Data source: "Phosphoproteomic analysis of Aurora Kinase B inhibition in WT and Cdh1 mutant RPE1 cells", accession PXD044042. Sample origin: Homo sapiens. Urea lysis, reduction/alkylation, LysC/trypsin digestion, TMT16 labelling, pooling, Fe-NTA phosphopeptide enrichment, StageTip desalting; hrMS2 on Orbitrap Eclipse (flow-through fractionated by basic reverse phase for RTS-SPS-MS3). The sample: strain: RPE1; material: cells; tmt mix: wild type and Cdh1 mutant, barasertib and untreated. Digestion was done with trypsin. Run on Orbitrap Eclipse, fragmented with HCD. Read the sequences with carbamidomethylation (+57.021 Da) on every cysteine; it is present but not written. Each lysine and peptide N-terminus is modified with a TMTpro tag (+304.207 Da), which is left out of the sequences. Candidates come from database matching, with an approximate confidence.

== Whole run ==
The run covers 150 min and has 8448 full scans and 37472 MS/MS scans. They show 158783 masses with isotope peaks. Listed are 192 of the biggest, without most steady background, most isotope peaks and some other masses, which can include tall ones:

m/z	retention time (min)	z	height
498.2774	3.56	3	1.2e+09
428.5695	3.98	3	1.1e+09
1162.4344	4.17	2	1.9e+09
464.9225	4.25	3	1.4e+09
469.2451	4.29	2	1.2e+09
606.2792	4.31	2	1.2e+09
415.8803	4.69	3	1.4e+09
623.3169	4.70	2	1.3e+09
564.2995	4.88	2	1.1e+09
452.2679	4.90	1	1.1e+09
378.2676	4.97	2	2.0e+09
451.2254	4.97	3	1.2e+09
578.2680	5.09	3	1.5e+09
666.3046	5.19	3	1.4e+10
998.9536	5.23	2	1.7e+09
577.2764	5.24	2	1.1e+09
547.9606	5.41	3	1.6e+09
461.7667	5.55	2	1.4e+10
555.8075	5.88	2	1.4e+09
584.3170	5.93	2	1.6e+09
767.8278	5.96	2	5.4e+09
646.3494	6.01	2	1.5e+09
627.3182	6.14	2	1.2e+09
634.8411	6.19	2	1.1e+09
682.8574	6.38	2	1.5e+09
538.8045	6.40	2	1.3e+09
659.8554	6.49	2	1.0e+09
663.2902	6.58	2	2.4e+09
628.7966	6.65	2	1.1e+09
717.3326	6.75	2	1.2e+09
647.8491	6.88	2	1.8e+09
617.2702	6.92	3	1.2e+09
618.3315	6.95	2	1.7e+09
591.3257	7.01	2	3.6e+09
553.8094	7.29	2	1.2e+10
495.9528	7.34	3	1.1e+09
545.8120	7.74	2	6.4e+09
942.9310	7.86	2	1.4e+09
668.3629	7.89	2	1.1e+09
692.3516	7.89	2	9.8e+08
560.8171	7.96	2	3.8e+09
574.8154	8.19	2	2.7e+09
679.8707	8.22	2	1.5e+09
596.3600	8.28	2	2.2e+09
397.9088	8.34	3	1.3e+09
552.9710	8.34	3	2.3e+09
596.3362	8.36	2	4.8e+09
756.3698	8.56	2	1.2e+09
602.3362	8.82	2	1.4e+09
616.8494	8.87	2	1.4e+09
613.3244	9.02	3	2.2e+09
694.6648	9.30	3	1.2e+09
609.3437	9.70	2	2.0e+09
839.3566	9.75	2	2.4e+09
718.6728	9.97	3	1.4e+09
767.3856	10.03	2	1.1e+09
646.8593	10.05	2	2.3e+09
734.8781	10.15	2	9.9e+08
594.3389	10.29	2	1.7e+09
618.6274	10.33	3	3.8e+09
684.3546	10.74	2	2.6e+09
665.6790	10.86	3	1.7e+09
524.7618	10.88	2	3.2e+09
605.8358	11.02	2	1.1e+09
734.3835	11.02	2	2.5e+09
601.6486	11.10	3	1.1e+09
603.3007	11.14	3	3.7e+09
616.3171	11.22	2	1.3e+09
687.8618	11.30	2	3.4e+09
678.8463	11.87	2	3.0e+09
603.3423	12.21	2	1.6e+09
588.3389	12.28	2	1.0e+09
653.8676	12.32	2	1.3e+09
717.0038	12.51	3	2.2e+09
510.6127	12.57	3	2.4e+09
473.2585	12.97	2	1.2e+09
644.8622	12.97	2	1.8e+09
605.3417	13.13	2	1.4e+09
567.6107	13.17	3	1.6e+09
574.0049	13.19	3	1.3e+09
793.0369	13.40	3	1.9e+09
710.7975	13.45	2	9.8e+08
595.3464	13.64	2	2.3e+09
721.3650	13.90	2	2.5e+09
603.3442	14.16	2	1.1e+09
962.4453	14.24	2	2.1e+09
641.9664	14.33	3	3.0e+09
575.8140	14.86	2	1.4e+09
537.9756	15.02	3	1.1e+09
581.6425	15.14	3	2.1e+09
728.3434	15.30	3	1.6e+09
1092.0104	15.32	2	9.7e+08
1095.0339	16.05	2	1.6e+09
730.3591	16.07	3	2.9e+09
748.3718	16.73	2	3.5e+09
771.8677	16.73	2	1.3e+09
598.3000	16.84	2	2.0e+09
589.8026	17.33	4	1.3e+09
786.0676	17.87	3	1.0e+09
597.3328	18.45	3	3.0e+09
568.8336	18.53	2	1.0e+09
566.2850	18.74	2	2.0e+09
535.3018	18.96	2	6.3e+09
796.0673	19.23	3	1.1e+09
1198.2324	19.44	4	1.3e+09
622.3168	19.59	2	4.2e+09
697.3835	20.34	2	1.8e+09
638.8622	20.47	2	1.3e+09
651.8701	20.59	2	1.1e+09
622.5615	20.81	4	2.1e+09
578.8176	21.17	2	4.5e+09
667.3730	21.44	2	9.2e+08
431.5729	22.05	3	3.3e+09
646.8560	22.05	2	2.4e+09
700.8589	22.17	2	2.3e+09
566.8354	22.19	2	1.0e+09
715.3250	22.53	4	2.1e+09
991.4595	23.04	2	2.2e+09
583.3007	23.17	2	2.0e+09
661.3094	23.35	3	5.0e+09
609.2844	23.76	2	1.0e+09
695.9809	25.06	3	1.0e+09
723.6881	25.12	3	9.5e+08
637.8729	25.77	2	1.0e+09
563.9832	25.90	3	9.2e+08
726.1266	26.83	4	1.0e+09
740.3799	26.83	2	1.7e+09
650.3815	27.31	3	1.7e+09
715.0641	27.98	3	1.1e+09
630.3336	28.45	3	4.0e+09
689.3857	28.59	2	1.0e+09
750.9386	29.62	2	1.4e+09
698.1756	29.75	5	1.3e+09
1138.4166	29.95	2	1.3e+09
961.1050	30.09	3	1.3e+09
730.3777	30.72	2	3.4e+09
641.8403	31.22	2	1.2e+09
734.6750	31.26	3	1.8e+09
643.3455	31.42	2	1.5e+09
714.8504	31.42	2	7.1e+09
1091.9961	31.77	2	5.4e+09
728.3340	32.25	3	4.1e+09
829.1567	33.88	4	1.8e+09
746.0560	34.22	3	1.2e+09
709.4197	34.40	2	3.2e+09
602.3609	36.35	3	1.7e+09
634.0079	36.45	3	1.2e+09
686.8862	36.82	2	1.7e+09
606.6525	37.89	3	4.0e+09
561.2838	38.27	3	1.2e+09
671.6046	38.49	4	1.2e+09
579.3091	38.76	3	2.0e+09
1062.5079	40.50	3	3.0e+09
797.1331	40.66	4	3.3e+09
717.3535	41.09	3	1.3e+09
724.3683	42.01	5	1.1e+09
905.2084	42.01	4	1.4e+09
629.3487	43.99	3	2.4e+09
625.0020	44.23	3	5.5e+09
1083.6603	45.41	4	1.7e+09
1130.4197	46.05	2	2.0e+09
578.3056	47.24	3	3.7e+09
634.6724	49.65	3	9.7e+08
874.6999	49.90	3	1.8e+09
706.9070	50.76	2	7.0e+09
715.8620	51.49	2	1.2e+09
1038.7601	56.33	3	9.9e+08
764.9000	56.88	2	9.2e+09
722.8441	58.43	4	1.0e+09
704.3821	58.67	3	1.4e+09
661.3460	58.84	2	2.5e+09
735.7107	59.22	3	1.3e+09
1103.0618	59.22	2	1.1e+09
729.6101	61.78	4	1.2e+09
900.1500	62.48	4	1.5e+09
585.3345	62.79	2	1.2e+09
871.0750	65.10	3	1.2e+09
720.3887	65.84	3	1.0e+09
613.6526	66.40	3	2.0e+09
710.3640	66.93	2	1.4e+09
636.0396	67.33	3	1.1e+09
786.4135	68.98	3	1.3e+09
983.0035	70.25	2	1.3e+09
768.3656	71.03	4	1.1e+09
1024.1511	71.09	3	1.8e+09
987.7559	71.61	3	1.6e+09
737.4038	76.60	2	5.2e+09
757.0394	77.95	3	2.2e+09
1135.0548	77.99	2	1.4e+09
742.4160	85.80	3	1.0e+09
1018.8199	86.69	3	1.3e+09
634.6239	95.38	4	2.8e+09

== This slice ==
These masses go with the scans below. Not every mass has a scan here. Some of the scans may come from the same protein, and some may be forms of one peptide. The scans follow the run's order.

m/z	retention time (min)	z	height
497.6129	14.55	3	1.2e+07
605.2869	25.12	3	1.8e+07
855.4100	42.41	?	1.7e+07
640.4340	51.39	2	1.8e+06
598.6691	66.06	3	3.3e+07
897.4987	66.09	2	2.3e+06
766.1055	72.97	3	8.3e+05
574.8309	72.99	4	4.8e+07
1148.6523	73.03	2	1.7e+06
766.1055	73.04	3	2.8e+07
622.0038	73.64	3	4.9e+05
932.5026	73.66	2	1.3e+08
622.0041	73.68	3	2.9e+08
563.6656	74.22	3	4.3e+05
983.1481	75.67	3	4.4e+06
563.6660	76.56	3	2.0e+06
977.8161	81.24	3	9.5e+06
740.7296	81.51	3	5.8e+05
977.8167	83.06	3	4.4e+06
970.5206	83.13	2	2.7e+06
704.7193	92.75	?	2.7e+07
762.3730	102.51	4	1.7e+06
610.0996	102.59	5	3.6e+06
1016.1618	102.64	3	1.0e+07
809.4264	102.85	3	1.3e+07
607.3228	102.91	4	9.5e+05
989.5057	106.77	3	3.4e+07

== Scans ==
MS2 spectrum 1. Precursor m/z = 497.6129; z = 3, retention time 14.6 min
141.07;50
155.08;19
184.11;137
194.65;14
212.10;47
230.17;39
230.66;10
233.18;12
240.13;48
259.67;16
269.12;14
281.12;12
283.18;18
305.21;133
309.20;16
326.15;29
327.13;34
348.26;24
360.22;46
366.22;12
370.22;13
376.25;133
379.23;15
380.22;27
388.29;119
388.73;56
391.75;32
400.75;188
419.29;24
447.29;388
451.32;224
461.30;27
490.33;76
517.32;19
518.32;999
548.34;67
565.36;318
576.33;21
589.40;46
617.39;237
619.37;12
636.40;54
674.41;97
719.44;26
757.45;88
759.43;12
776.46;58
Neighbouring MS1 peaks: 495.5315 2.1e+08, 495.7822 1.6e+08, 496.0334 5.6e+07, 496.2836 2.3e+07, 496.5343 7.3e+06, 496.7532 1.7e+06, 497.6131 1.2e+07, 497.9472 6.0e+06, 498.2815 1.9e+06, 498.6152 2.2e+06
Annotated peaks: cleaved tag (305.21) | a1 (348.26) | y4-H3PO4(2+) (360.22) | b1 (376.25) | y5-H3PO4(2+) (388.73) | a2 (419.29) | b2 (447.29) | y1 (451.32) | a3 (490.33) | b3 (518.32) | y2-NH3 (548.34) | y2 (565.36) | a4 (589.40) | b4 (617.39) | y3-NH3 (619.37) | y3 (636.40) | b5 (674.41) | y4-H3PO4 (719.44) | b6-H3PO4 (757.45) | y5-H3PO4 (776.46)
Candidate sequences: {"AAAVGT[+79.9663]ANK": "99%"}

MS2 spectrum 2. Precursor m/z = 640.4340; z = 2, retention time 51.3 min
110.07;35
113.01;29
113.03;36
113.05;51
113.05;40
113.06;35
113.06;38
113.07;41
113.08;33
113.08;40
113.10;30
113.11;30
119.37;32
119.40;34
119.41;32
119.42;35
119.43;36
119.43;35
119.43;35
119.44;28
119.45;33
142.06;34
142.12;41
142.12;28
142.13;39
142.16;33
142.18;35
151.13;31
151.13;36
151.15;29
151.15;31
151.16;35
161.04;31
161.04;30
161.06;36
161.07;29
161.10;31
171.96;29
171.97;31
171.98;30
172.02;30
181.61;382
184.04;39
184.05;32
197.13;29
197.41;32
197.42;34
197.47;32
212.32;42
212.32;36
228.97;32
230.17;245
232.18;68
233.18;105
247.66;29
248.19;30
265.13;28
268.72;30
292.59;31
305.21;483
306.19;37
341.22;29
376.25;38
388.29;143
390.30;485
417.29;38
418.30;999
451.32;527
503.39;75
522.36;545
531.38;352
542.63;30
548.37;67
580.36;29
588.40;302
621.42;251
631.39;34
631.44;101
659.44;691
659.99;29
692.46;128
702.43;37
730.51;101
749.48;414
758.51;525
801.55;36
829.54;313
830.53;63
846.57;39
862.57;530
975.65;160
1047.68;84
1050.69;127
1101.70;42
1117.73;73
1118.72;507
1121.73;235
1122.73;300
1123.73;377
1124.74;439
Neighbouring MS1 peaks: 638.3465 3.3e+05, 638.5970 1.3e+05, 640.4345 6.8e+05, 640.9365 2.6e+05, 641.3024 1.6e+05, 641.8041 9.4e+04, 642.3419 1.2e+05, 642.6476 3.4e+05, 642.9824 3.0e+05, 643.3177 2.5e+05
Annotated peaks: cleaved tag (305.21) | int(LGAV) (341.22) | a1 (390.30) | b1 (418.30) | y1 (451.32) | a2 (503.39) | y2 (522.36) | b2 (531.38) | b3 (588.40) | y3 (621.42) | a4 (631.44) | b4 (659.44) | y4 (692.46) | a5 (730.51) | y5 (749.48) | b5 (758.51) | a6 (801.55) | b6 (829.54) | y6 (862.57)
Candidate sequences: {"ILGAVAK": "95%"}

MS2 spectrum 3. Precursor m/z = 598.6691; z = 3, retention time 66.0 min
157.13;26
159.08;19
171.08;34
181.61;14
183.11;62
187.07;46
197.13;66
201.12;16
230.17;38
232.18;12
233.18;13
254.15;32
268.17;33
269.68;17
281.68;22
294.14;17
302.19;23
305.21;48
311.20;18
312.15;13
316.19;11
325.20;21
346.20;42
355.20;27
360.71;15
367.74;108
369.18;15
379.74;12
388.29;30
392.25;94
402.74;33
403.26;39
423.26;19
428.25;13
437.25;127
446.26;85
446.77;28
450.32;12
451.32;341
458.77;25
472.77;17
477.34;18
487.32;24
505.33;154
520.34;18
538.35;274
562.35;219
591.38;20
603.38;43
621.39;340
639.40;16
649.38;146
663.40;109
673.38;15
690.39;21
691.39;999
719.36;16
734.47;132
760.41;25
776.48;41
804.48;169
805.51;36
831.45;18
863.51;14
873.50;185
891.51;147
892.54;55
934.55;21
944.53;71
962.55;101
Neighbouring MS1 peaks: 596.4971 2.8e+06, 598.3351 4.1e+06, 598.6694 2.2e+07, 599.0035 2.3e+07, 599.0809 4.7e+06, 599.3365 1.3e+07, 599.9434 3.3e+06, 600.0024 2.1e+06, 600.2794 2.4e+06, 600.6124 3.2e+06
Annotated peaks: int(SA) (159.08) | int(IS-H2O) (183.11) | int(GE) (187.07) | int(IS) (201.12) | y2(2+) (269.68) | cleaved tag (305.21) | y3-H3PO4(2+) (311.20) | y4-H3PO4(2+) (367.74) | b1 (392.25) | y5-H3PO4(2+) (403.26) | y6-H3PO4(2+) (446.77) | y1 (451.32) | a2 (477.34) | b2-H2O (487.32) | b2 (505.33) | y2-H2O (520.34) | y2 (538.35) | b3 (562.35) | y3-H3PO4 (621.39) | a4 (663.40) | b4-H2O (673.38) | b4 (691.39) | y3 (719.36) | y4-H3PO4 (734.47) | a5 (776.48) | b5 (804.48) | y5-H3PO4 (805.51) | a6 (863.51) | b6-H2O (873.50) | b6 (891.51) | y6-H3PO4 (892.54) | a7 (934.55) | b7-H2O (944.53) | b7 (962.55)
Candidate sequences: {"SLGEISALT[+79.9663]SK": "98%"}

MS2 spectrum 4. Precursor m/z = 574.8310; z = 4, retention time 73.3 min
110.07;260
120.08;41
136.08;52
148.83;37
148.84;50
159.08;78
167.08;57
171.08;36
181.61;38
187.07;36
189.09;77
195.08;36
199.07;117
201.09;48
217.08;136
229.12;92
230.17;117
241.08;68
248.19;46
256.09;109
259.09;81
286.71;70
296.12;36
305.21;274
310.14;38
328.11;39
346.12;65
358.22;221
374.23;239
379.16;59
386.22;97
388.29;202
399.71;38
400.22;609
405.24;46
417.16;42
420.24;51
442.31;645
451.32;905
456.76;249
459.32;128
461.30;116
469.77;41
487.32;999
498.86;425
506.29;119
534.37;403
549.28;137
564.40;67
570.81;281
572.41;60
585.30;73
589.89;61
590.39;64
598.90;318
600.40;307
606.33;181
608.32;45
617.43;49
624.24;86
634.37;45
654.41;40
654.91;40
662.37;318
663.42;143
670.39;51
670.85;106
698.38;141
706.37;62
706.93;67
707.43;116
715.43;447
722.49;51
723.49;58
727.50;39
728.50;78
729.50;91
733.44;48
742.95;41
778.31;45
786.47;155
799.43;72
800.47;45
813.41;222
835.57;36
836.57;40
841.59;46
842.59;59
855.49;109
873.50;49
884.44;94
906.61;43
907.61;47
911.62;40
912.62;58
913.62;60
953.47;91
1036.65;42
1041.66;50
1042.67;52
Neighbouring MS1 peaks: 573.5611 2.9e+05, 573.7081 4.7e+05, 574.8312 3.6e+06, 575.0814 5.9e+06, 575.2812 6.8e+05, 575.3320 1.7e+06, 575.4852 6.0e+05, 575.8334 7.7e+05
Annotated peaks: int(AS) (159.08) | int(DA) (187.07) | int(SE-CO) (189.09) | int(SE-H2O) (199.07) | int(EA) (201.09) | int(SE) (217.08) | int(LD) (229.12) | int(EE-H2O) (241.08) | int(EE) (259.09) | cleaved tag (305.21) | int(SEE-H2O) (328.11) | int(SEE) (346.12) | int(ASEE) (417.16) | y2(2+) (442.31) | y1 (451.32) | b2-H3PO4 (487.32) | y3(2+) (498.86) | y4(2+) (534.37) | b2 (585.30) | y5-H2O(2+) (589.89) | y5-H2O(2+) iso1 (590.39) | y5(2+) (598.90) | b3-H3PO4 (600.40) | int(AIK) (617.43) | y6-H2O(2+) (654.41) | y6-H2O(2+) iso1 (654.91) | y6(2+) (663.42) | a3 (670.39) | b3 (698.38) | y7(2+) (706.93) | b4-H3PO4 (715.43) | y8-H2O(2+) (733.44) | b5-H3PO4 (786.47) | b4 (813.41) | b6-H3PO4 (873.50) | b5 (884.44) | b6-H2O (953.47)
Candidate sequences: {"S[+79.9663]LLDASEEAIKK": "99%"}

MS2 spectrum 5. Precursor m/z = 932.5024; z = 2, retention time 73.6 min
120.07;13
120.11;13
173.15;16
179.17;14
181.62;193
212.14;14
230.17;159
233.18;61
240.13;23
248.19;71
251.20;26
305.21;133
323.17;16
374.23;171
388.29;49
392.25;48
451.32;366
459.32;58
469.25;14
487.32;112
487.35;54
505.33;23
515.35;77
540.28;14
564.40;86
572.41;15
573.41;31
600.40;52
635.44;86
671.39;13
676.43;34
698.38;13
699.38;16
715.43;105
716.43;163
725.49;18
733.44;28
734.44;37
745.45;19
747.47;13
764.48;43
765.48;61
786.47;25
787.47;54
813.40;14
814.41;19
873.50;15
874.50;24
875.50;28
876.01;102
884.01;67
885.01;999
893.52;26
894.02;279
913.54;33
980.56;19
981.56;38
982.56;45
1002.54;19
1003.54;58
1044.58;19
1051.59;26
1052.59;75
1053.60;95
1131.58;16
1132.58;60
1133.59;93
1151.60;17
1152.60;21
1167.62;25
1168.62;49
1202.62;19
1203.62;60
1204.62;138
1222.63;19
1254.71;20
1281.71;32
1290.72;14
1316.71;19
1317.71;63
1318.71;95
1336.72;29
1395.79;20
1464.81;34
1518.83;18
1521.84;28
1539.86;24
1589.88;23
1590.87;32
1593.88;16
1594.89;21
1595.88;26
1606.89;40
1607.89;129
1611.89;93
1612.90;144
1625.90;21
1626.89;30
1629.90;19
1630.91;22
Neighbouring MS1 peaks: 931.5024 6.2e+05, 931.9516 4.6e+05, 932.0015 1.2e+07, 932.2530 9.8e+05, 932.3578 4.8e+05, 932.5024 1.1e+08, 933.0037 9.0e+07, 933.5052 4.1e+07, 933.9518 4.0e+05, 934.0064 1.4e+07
Against scan 4, the neutral mass is about 432.30 Da lighter. Shared peaks include scan 4's b3, b4 and y1.
Annotated peaks: cleaved tag (305.21) | y1 (451.32) | b2-H3PO4 (487.32) | y2 (564.40) | b3-H3PO4 (600.40) | y3 (635.44) | b3 (698.38) | b4-H3PO4 (715.43) | y4 (764.48) | b5-H3PO4 (786.47) | b4 (813.40) | b6-H3PO4 (873.50) | y5 (893.52) | y6 (980.56) | b7-H3PO4 (1002.54) | y7 (1051.59) | b8-H3PO4 (1131.58) | b9-H3PO4 (1202.62)
Candidate sequences: {"S[+79.9663]LLDASEEAIK": "99%"}

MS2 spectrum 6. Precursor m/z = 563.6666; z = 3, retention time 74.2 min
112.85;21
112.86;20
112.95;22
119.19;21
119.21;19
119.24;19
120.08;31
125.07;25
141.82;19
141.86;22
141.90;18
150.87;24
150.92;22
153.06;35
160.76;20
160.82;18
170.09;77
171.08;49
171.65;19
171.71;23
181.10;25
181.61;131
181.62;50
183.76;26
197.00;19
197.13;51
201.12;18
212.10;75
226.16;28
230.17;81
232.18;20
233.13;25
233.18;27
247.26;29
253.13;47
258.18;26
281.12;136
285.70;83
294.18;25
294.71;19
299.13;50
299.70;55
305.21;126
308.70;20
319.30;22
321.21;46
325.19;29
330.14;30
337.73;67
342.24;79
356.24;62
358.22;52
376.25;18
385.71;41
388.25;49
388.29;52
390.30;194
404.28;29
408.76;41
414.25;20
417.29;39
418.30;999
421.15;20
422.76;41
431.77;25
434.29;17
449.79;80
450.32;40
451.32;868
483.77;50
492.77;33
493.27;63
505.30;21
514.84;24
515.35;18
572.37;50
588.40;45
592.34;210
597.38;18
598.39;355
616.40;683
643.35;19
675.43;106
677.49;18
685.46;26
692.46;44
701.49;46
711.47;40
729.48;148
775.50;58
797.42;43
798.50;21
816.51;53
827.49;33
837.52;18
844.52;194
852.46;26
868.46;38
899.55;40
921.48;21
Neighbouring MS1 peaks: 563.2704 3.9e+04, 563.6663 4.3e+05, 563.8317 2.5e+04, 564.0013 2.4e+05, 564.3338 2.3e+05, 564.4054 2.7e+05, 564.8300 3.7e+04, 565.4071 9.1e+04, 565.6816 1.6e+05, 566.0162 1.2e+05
Annotated peaks: int(IS) (201.12) | y1(2+) (226.16) | cleaved tag (305.21) | y4-H3PO4(2+) (388.25) | a1 (390.30) | b1 (418.30) | y5-H3PO4(2+) (431.77) | y1-NH3 (434.29) | y1 (451.32) | b2 (515.35) | a3 (588.40) | b3-H2O (598.39) | b3 (616.40) | y3-NH3 (675.43) | y3 (692.46) | a4 (701.49) | b4-H2O (711.47) | b4 (729.48) | y4-H3PO4 (775.50) | b5-H2O (798.50) | b5 (816.51) | b6-H3PO4 (899.55)
Candidate sequences: {"IPTIST[+79.9663]QLK": "99%"}

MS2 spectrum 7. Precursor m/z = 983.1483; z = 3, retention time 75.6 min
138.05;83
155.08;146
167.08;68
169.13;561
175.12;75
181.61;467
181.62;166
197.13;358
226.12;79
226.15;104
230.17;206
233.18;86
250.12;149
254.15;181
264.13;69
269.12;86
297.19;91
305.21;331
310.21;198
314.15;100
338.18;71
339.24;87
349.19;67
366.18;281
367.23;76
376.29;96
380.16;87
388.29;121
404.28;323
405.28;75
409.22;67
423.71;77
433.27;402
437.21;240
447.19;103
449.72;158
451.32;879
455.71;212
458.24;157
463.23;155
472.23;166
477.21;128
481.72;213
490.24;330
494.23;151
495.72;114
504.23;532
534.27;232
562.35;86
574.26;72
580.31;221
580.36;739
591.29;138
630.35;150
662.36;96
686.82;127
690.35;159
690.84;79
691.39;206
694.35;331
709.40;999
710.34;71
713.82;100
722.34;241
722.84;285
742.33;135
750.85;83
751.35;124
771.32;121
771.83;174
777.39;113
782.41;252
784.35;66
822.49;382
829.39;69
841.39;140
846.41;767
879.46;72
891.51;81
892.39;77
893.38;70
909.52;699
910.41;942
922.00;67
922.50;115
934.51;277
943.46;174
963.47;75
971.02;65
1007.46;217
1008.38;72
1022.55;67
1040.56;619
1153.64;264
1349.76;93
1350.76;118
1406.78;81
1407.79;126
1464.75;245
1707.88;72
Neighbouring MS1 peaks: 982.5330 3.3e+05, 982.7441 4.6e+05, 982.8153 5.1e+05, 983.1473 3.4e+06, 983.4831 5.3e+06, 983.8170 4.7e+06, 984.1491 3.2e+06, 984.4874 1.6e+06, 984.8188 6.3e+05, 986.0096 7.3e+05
Annotated peaks: int(AGP) (226.12) | int(GPV) (254.15) | int(PGN) (269.12) | cleaved tag (305.21) | int(PVI) (310.21) | int(PPPG) (349.19) | int(PPGN) (366.18) | int(GPVI) (367.23) | a1 (405.28) | b1 (433.27) | int(PPGNA) (437.21) | y1 (451.32) | int(PPPGN) (463.23) | int(PPGNAG) (494.23) | int(PPPGNA) (534.27) | y2-H2O (562.35) | b2 (580.31) | y2 (580.36) | b3-CH4SO (630.35) | y3-H2O (691.39) | b3 (694.35) | y3 (709.40) | b4-CH4SO (777.39) | y4 (822.49) | b4 (841.39) | y5-H2O (891.51) | y5 (909.52) | b5-H3PO4 (910.41) | y15(2+) (922.00) | y15(2+) iso1 (922.50) | b6-H3PO4 (1007.46) | b5 (1008.38) | y6-H2O (1022.55) | y6 (1040.56) | y7 (1153.64) | y9 (1349.76) | y9 iso1 (1350.76) | y10 (1406.78) | y10 iso1 (1407.79)
Candidate sequences: {"QM[+15.9949]NM[+15.9949]S[+79.9663]PPPGNAGPVIMSIEEK": "99%"}

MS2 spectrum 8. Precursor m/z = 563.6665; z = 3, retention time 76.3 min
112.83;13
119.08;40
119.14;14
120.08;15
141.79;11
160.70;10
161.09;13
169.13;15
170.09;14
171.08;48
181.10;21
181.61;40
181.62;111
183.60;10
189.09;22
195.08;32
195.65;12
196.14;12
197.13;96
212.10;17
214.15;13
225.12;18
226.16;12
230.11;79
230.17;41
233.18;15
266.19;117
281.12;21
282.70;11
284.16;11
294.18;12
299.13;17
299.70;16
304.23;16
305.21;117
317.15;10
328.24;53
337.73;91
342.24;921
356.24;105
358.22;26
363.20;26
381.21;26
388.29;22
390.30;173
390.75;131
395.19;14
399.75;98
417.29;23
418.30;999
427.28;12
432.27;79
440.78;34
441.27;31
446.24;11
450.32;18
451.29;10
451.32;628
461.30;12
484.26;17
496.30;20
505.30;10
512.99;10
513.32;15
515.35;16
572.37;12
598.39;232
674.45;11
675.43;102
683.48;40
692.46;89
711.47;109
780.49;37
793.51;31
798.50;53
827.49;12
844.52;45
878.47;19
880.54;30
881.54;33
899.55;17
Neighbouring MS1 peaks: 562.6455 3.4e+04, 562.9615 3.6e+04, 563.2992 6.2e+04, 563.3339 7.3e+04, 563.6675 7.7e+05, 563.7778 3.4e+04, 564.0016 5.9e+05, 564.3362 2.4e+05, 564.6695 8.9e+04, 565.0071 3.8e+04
The same precursor as scan 6, but 2 min later. A modification may sit on another residue here, which would move the fragments between the two sites. Recurring here: scan 6's b1, b2, y1, y1(2+) and y3.
Annotated peaks: int(ST-CO) (161.09) | int(ST-H2O) (171.08) | int(ST) (189.09) | int(TQ-H2O) (212.10) | y1(2+) (226.16) | int(TQ) (230.11) | y2(2+) (282.70) | int(STQ-H2O) (299.13) | cleaved tag (305.21) | int(STQ) (317.15) | a1 (390.30) | b1 (418.30) | y1 (451.32) | b2 (515.35) | b3-H3PO4 (598.39) | y3-H2O (674.45) | y3-NH3 (675.43) | y3 (692.46) | b4-H3PO4 (711.47) | y4 (793.51) | b5-H3PO4 (798.50) | b5-H2O (878.47) | y5 (880.54) | y5 iso1 (881.54) | b6-H3PO4 (899.55)
Candidate sequences: {"IPT[+79.9663]ISTQLK": "99%"}

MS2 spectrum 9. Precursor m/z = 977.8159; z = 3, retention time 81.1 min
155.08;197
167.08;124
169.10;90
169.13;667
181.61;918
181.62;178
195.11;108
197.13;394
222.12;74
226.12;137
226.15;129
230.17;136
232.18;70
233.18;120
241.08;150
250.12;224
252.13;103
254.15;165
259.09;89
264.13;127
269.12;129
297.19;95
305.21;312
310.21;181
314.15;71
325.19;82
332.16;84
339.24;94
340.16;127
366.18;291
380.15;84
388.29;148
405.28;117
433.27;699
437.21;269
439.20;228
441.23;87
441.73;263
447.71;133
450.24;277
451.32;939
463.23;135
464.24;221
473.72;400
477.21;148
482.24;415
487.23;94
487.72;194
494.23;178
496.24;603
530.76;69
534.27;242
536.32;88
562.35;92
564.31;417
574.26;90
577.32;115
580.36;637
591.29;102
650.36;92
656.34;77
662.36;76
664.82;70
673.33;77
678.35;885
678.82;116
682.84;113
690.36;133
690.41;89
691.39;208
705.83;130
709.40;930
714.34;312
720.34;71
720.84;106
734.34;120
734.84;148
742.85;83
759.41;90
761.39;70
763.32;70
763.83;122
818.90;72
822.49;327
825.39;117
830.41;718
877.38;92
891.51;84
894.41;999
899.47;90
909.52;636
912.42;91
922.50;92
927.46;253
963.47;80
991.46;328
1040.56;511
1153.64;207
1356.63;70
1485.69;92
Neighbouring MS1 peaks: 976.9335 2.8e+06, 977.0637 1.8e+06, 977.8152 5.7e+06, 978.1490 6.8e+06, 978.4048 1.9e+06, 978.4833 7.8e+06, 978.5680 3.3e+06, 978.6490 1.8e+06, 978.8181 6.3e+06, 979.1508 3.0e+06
Against scan 7, the neutral mass is about 16.00 Da lighter. Shared peaks include scan 7's b1, y1, y2, y3, y4, y5, y6 and y7. Moved by the same mass: that scan's b2 to 564.31, b3 to 678.35, b4 to 825.39.
Annotated peaks: int(AGP) (226.12) | int(PPG) (252.13) | int(GPV) (254.15) | int(PGN) (269.12) | cleaved tag (305.21) | int(PVI) (310.21) | int(IMS-H2O) (314.15) | int(AGPV) (325.19) | int(IMS) (332.16) | int(PGNA) (340.16) | int(PPGN) (366.18) | a1 (405.28) | b1 (433.27) | int(PPGNA) (437.21) | y1 (451.32) | int(PPPGN) (463.23) | int(PPGNAG) (494.23) | int(PPPGNA) (534.27) | a2 (536.32) | y2-H2O (562.35) | b2 (564.31) | y7(2+) (577.32) | y2 (580.36) | a3 (650.36) | b3 (678.35) | y3-H2O (691.39) | y3 (709.40) | b4-CH4SO (761.39) | y4 (822.49) | b4 (825.39) | y5-H2O (891.51) | b5-H3PO4 (894.41) | y5 (909.52) | b6-H3PO4 (991.46) | y6 (1040.56) | y7 (1153.64) | b10-H3PO4 (1356.63)
Candidate sequences: {"QMNM[+15.9949]S[+79.9663]PPPGNAGPVIMSIEEK": "99%"}

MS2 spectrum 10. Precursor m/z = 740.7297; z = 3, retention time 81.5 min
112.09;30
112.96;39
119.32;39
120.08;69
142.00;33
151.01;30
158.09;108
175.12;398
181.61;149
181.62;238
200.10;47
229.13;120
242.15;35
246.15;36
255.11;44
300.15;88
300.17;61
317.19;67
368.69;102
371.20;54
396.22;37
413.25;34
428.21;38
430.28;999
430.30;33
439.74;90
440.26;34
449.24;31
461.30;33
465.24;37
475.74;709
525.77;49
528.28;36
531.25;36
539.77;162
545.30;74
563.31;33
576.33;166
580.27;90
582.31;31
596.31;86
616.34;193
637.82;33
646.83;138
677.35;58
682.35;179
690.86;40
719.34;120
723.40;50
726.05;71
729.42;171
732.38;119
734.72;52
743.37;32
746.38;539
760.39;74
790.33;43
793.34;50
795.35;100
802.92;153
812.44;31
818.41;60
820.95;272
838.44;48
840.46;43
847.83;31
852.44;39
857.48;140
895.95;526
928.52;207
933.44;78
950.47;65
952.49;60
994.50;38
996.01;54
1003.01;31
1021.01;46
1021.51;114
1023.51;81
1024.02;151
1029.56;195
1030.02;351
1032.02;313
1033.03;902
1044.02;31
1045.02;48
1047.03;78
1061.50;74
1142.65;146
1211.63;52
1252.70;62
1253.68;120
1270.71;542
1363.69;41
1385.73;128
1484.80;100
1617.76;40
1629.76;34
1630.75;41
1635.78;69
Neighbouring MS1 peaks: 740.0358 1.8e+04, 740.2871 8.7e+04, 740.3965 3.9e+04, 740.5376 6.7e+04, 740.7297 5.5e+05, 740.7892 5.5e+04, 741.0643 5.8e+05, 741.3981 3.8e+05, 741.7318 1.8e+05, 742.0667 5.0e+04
Annotated peaks: imm(R-NH3) (112.09) | y1-NH3 (158.09) | y1 (175.12) | int(AQ) (200.10) | y2-NH3 (229.13) | int(QL) (242.15) | y2 (246.15) | int(LAD) (300.15) | y3-NH3 (300.17) | y3 (317.19) | b3(2+) (368.69) | int(DRV) (371.20) | y4-NH3 (413.25) | int(QLAD) (428.21) | y4 (430.28) | b1 (465.24) | b5(2+) (475.74) | y5-NH3 (528.28) | b6-NH3(2+) (531.25) | b6(2+) (539.77) | y5 (545.30) | y11-NH3(2+) (563.31) | b2 (580.27) | b7(2+) (596.31) | y6 (616.34) | b8-H2O(2+) (637.82) | b8(2+) (646.83) | b9(2+) (682.35) | b3-NH3 (719.34) | y7 (729.42) | precursor-H2O(3+) (734.72) | b10(2+) (746.38) | b11(2+) (802.92) | y15-NH3(2+) (812.44) | b4-NH3 (818.41) | y15(2+) (820.95) | b12(2+) (838.44) | y8-NH3 (840.46) | y8 (857.48) | b13(2+) (895.95) | y9 (928.52) | b5-NH3 (933.44) | b5 (950.47) | b14(2+) (952.49) | y10 (1029.56) | b6-NH3 (1061.50) | y11 (1142.65) | y12-H2O (1252.70) | y12-NH3 (1253.68) | y12 (1270.71) | b9 (1363.69) | y13 (1385.73) | y14 (1484.80)
Candidate sequences: {"CDRVDQLTAQLADLAAR": "99%"}

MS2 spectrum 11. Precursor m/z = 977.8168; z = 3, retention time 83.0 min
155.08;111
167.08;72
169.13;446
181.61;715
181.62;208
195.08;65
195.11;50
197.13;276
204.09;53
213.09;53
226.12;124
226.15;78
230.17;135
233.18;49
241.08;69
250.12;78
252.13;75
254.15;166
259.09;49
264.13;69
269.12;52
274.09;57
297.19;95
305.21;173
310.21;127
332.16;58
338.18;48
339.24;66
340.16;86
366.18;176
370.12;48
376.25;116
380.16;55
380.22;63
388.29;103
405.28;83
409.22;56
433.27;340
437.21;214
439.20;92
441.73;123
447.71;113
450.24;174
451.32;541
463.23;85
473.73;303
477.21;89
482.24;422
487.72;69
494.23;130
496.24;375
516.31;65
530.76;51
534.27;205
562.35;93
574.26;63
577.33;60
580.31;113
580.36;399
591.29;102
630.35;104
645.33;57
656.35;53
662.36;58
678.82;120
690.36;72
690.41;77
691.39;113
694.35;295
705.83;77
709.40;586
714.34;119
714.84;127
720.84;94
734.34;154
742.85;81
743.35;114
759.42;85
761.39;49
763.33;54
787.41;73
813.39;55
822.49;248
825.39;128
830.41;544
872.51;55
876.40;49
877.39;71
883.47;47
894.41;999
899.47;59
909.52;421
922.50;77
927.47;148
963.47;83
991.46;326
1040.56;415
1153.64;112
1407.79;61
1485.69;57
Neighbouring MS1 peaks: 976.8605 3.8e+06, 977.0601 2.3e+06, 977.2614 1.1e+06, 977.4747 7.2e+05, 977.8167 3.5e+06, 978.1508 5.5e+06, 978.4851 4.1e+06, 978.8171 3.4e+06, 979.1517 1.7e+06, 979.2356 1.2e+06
Same precursor as scan 9, but 2 min later. A modification may sit on another residue here, which would move the fragments between the two sites. The peaks in common include scan 9's y1, y2, y3, y4, y5, y6, y7 and y7(2+).
Annotated peaks: int(AGP) (226.12) | int(PPG) (252.13) | int(GPV) (254.15) | int(PGN) (269.12) | cleaved tag (305.21) | int(PVI) (310.21) | int(IMS) (332.16) | int(PGNA) (340.16) | int(PPGN) (366.18) | a1 (405.28) | b1 (433.27) | int(PPGNA) (437.21) | y1 (451.32) | int(PPPGN) (463.23) | int(PPGNAG) (494.23) | b2-CH4SO (516.31) | int(PPPGNA) (534.27) | y2-H2O (562.35) | y7(2+) (577.33) | b2 (580.31) | y2 (580.36) | b3-CH4SO (630.35) | y3-H2O (691.39) | b3 (694.35) | y3 (709.40) | b4-CH4SO (761.39) | y4 (822.49) | b4 (825.39) | b5-H3PO4 (894.41) | y5 (909.52) | b6-H3PO4 (991.46) | y6 (1040.56) | y7 (1153.64)
Candidate sequences: {"QM[+15.9949]NMS[+79.9663]PPPGNAGPVIMSIEEK": "99%"}

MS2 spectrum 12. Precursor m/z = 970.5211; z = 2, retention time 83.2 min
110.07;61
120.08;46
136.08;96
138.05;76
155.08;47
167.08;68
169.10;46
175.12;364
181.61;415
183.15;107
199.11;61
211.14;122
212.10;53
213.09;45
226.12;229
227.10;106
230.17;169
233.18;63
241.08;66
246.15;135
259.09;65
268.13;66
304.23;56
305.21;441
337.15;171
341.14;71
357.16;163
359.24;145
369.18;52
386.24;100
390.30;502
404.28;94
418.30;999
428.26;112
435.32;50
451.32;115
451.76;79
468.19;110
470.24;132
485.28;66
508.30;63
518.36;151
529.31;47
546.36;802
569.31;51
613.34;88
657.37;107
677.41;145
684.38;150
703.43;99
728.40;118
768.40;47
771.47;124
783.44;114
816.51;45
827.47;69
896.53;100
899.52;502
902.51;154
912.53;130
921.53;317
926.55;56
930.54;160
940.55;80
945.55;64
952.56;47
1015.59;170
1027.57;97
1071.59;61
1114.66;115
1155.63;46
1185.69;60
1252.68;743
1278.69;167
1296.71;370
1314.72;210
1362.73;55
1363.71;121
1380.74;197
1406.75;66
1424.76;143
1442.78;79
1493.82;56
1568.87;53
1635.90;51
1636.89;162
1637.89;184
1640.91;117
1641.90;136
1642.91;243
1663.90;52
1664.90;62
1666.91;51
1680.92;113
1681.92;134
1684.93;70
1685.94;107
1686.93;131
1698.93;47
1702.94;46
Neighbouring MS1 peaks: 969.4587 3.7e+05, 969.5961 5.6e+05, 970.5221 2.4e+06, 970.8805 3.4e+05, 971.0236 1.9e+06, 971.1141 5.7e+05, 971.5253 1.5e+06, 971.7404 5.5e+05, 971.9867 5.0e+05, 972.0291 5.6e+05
Annotated peaks: y1 (175.12) | y2 (246.15) | cleaved tag (305.21) | int(PQM) (357.16) | y3 (359.24) | a1 (390.30) | b1 (418.30) | y4-H3PO4 (428.26) | int(PQML) (470.24) | a2 (518.36) | y5-H3PO4 (529.31) | b2 (546.36) | int(PQMLV) (569.31) | y7-H3PO4 (657.37) | y8-H3PO4 (728.40) | b4 (771.47) | y9-H3PO4 (827.47) | b5 (902.51) | precursor-H3PO4(2+) (921.53) | y10-H3PO4 (940.55) | b6 (1015.59) | y11-H3PO4 (1071.59) | b7 (1114.66) | b8 (1185.69) | y14-H3PO4 (1424.76)
Candidate sequences: {"IQPQMLVAGATS[+79.9663]IAR": "95%"}

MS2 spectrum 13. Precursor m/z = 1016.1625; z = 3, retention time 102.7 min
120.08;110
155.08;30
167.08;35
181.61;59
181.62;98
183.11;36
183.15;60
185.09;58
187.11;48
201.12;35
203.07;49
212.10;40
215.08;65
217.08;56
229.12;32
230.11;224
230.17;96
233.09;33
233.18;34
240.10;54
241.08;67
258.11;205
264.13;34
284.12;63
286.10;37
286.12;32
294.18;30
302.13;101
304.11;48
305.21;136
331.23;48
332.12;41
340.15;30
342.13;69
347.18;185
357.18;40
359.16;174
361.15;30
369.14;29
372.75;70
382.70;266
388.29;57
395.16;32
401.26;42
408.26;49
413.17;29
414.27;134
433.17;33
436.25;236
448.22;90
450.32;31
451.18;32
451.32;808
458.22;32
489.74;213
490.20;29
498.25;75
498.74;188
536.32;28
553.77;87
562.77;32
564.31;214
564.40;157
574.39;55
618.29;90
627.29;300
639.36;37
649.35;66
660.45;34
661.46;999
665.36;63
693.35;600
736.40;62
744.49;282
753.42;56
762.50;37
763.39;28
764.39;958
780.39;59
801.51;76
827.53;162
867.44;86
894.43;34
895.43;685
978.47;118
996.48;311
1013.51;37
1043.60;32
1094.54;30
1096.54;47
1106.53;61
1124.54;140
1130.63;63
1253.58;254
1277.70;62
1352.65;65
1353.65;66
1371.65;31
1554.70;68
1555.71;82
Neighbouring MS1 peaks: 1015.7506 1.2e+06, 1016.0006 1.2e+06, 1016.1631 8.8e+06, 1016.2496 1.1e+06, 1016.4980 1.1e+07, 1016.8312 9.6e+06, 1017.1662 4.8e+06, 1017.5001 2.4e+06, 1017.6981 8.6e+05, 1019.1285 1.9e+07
Annotated peaks: imm(F) (120.08) | int(VS) (187.11) | int(EV-CO) (201.12) | int(SD) (203.07) | int(TQ-H2O) (212.10) | int(MT-H2O) (215.08) | int(DT) (217.08) | int(EV) (229.12) | int(TQ) (230.11) | int(MT) (233.09) | int(QE-H2O) (240.10) | int(QE) (258.11) | int(VSD-H2O) (284.12) | int(SDT-H2O) (286.10) | int(VSD) (302.13) | int(SDT) (304.11) | cleaved tag (305.21) | y3(2+) (331.23) | int(QEV) (357.18) | int(TQE) (359.16) | int(MTQ) (361.15) | y4-H3PO4(2+) (372.75) | a1 (408.26) | int(EAMT) (433.17) | b1 (436.25) | int(FSDT) (451.18) | y1 (451.32) | int(TQEV) (458.22) | int(MTQE) (490.20) | a2 (536.32) | b2 (564.31) | y2 (564.40) | y3 (661.46) | a3 (665.36) | b3 (693.35) | a4 (736.40) | y4-H3PO4 (744.49) | b4 (764.39) | a5 (867.44) | b5 (895.43) | b6-H2O (978.47) | b6 (996.48) | a7 (1096.54) | b7-H2O (1106.53) | b7 (1124.54) | b8 (1253.58) | b9 (1352.65) | b9 iso1 (1353.65) | b11 (1554.70) | b11 iso1 (1555.71)
Candidate sequences: {"MQEAMTQEVSDVFSDTTT[+79.9663]PIK": "70%", "MQEAMTQEVSDVFS[+79.9663]DTTTPIK": "15%", "MQEAMTQEVSDVFSDT[+79.9663]TTPIK": "5%"}
The peaks do not settle the modification site.

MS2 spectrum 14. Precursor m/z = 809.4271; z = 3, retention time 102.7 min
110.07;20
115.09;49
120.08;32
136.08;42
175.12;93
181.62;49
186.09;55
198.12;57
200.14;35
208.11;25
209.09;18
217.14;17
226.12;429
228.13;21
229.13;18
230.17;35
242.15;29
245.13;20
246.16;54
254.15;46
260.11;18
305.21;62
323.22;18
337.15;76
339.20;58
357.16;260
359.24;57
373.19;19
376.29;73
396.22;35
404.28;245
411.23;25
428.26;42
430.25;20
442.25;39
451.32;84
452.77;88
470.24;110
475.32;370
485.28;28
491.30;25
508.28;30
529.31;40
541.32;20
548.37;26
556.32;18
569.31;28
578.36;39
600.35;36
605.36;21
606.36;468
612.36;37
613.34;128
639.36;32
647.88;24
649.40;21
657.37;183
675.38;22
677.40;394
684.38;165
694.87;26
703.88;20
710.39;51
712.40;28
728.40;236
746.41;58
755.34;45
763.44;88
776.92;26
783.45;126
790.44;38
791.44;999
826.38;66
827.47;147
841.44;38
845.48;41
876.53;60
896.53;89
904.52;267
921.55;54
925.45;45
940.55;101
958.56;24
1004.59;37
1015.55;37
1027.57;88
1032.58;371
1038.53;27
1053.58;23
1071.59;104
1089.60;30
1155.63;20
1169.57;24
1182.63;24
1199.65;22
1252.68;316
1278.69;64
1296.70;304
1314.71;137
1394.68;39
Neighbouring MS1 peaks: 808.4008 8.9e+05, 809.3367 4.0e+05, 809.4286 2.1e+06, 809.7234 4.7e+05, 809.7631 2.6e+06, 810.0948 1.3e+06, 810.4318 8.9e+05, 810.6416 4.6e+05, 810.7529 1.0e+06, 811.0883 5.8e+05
Against scan 12, the neutral mass is about 486.23 Da heavier. The peaks in common include scan 12's y1, y2 and y3. Shifted by that mass: that scan's b1 to 904.52 (b6 here), b2 to 1032.58 (b7 here).
Annotated peaks: y1 (175.12) | int(AN) (186.09) | int(QP-CO) (198.12) | int(NI-CO) (200.14) | int(ML-CO) (217.14) | int(QP) (226.12) | int(NI) (228.13) | y2-NH3 (229.13) | int(IQ) (242.15) | int(ML) (245.13) | y2 (246.16) | int(QM) (260.11) | cleaved tag (305.21) | int(IQP) (339.20) | int(PQM) (357.16) | y3 (359.24) | int(QML) (373.19) | a1 (376.29) | b1 (404.28) | y4-H3PO4 (428.26) | int(PQML) (470.24) | b2 (475.32) | y5-H3PO4 (529.31) | int(PQMLV) (569.31) | a3 (578.36) | y6-H3PO4 (600.35) | b3 (606.36) | a4 (649.40) | y7-H3PO4 (657.37) | b4 (677.40) | y8-H3PO4 (728.40) | y7 (755.34) | a5 (763.44) | b5 (791.44) | y8 (826.38) | y9-H3PO4 (827.47) | a6 (876.53) | b6 (904.52) | y9 (925.45) | y10-H3PO4 (940.55) | a7 (1004.59) | b7-NH3 (1015.55) | b7 (1032.58) | y10 (1038.53) | y11-H3PO4 (1071.59) | y11 (1169.57) | y12-H3PO4 (1199.65) | y13-H3PO4 (1296.70) | y13 (1394.68)
Candidate sequences: {"VAMANIQPQMLVAGATS[+79.9663]IAR": "95%"}

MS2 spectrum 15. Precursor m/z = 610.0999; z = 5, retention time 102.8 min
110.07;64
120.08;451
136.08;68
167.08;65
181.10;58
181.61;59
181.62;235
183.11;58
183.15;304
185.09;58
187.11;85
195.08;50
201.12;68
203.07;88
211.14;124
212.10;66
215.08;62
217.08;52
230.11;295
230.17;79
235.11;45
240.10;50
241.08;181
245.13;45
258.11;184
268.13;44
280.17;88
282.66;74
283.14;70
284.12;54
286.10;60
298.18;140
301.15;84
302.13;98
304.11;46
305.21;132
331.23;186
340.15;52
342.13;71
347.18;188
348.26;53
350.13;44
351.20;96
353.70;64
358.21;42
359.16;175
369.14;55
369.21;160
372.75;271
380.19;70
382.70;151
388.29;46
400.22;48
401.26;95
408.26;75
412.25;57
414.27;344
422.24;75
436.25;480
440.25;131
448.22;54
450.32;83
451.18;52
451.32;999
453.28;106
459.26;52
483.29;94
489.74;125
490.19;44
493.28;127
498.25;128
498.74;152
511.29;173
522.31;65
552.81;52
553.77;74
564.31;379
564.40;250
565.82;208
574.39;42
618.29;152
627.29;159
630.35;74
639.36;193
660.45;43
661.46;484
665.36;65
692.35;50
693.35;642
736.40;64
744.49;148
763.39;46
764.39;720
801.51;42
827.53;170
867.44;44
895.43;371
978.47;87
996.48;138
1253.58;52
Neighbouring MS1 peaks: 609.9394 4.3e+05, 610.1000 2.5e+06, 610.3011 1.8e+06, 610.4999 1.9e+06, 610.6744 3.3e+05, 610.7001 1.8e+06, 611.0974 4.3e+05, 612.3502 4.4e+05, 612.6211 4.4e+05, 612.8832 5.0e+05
Annotated peaks: imm(F) (120.08) | int(PI-CO) (183.15) | int(VS) (187.11) | int(SD) (203.07) | int(PI) (211.14) | int(TQ-H2O) (212.10) | int(DT) (217.08) | int(TQ) (230.11) | int(FS) (235.11) | int(QE-H2O) (240.10) | int(QE) (258.11) | int(VSD-H2O) (284.12) | int(SDT-H2O) (286.10) | int(VSD) (302.13) | int(SDT) (304.11) | cleaved tag (305.21) | y3(2+) (331.23) | int(FSD) (350.13) | int(TQE) (359.16) | y4-H3PO4(2+) (372.75) | a1 (408.26) | b1 (436.25) | int(FSDT) (451.18) | y1 (451.32) | int(MTQE) (490.19) | b2 (564.31) | y2 (564.40) | y3 (661.46) | a3 (665.36) | b3 (693.35) | a4 (736.40) | y4-H3PO4 (744.49) | b4 (764.39) | a5 (867.44) | b5 (895.43) | b6-H2O (978.47) | b6 (996.48) | b8 (1253.58)
Candidate sequences: {"MQEAMTQEVSDVFSDTTT[+79.9663]PIK": "95%"}

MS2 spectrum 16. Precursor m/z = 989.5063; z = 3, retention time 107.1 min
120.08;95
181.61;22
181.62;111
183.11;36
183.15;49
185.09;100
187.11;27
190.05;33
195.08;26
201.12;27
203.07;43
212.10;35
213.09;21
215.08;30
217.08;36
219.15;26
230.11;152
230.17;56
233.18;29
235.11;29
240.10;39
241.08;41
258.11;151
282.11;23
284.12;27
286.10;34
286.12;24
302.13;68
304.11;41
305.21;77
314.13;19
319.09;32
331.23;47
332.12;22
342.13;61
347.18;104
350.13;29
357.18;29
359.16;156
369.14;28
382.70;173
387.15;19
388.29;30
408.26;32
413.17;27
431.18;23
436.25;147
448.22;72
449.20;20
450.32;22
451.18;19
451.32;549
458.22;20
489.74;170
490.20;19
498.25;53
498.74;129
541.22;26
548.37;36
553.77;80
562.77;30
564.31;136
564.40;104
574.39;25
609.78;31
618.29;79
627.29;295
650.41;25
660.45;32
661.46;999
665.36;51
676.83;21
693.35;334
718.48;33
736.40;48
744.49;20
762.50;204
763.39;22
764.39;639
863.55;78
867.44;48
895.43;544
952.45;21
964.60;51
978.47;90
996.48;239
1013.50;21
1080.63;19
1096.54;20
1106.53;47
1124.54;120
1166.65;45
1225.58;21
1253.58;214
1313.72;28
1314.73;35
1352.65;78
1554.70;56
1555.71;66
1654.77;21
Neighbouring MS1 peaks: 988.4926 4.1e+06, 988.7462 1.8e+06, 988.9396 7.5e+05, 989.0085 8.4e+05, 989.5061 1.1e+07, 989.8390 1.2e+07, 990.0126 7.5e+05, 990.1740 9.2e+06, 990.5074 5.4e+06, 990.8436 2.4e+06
Relative to scan 15, the neutral mass is about 79.97 Da lighter. Shared peaks include scan 15's b4, b5, b6, b8, y1, y2, y3 and y3(2+).
Annotated peaks: imm(F) (120.08) | int(VS) (187.11) | int(SD) (203.07) | int(TQ-H2O) (212.10) | int(DT) (217.08) | int(TQ) (230.11) | int(FS) (235.11) | int(QE-H2O) (240.10) | int(QE) (258.11) | int(VSD-H2O) (284.12) | int(SDT-H2O) (286.10) | int(VSD) (302.13) | int(SDT) (304.11) | cleaved tag (305.21) | y3(2+) (331.23) | int(FSD-H2O) (332.12) | int(FSD) (350.13) | int(QEV) (357.18) | int(TQE) (359.16) | a1 (408.26) | int(EVSD) (431.18) | b1 (436.25) | int(SDVF) (449.20) | int(FSDT) (451.18) | y1 (451.32) | int(TQEV) (458.22) | int(MTQE) (490.20) | b2 (564.31) | y2 (564.40) | y3 (661.46) | a3 (665.36) | b3 (693.35) | a4 (736.40) | y4-H2O (744.49) | y4 (762.50) | b4 (764.39) | y5 (863.55) | a5 (867.44) | b5 (895.43) | y6 (964.60) | b6-H2O (978.47) | b6 (996.48) | a7 (1096.54) | b7-H2O (1106.53) | b7 (1124.54) | y8 (1166.65) | a8 (1225.58) | b8 (1253.58) | y9 (1313.72) | y9 iso1 (1314.73) | b9 (1352.65) | b11 (1554.70) | b11 iso1 (1555.71)
Candidate sequences: {"MQEAMTQEVSDVFSDTTTPIK": "99%"}

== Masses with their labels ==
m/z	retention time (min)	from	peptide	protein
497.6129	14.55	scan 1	AAAVGT[+79.9663]ANK	VCL
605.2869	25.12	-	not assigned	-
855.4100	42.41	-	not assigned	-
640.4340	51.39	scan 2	ILGAVAK	VCL (or a close relative)
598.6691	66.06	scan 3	SLGEISALT[+79.9663]SK	VCL
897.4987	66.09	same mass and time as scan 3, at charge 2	SLGEISALT[+79.9663]SK	VCL
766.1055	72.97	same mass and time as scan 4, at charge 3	S[+79.9663]LLDASEEAIKK	VCL
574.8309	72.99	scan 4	S[+79.9663]LLDASEEAIKK	VCL
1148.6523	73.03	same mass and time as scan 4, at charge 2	S[+79.9663]LLDASEEAIKK	VCL
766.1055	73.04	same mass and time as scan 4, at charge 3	S[+79.9663]LLDASEEAIKK	VCL
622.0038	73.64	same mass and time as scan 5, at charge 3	S[+79.9663]LLDASEEAIK	VCL
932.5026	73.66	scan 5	S[+79.9663]LLDASEEAIK	VCL
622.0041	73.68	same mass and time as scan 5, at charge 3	S[+79.9663]LLDASEEAIK	VCL
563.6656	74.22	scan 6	IPTIST[+79.9663]QLK	VCL
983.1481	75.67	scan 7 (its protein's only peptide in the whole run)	QM[+15.9949]NM[+15.9949]S[+79.9663]PPPGNAGPVIMSIEEK	PABPN1 (or a close relative) (rests on one peptide)
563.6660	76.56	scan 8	IPT[+79.9663]ISTQLK	VCL
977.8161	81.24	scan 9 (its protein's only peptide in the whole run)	QMNM[+15.9949]S[+79.9663]PPPGNAGPVIMSIEEK	PABPN1 (or a close relative) (rests on one peptide)
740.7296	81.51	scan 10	CDRVDQLTAQLADLAAR	VCL
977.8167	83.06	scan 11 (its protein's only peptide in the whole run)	QM[+15.9949]NMS[+79.9663]PPPGNAGPVIMSIEEK	PABPN1 (or a close relative) (rests on one peptide)
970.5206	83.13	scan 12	IQPQMLVAGATS[+79.9663]IAR	VCL
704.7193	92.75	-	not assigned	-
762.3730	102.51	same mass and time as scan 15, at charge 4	MQEAMTQEVSDVFSDTTT[+79.9663]PIK	VCL
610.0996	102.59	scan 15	MQEAMTQEVSDVFSDTTT[+79.9663]PIK	VCL
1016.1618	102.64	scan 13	MQEAMTQEVSDVFSDTTT[+79.9663]PIK (site uncertain)	VCL
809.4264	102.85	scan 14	VAMANIQPQMLVAGATS[+79.9663]IAR	VCL
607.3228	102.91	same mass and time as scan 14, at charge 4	VAMANIQPQMLVAGATS[+79.9663]IAR	VCL
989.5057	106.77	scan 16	MQEAMTQEVSDVFSDTTTPIK	VCL

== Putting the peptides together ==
- Scans 1, 2, 3, 4, 5, 6, 8, 10, 12, 13, 14, 15 and 16: 10 peptides of Vinculin (VCL, P18206). These scans cover residues 434-444, 545-561, 587-607, 647-655, 721-732, 739-758, 824-830 and 1056-1064 of its 1134 residues. 1 of the peptides could also come from a close relative.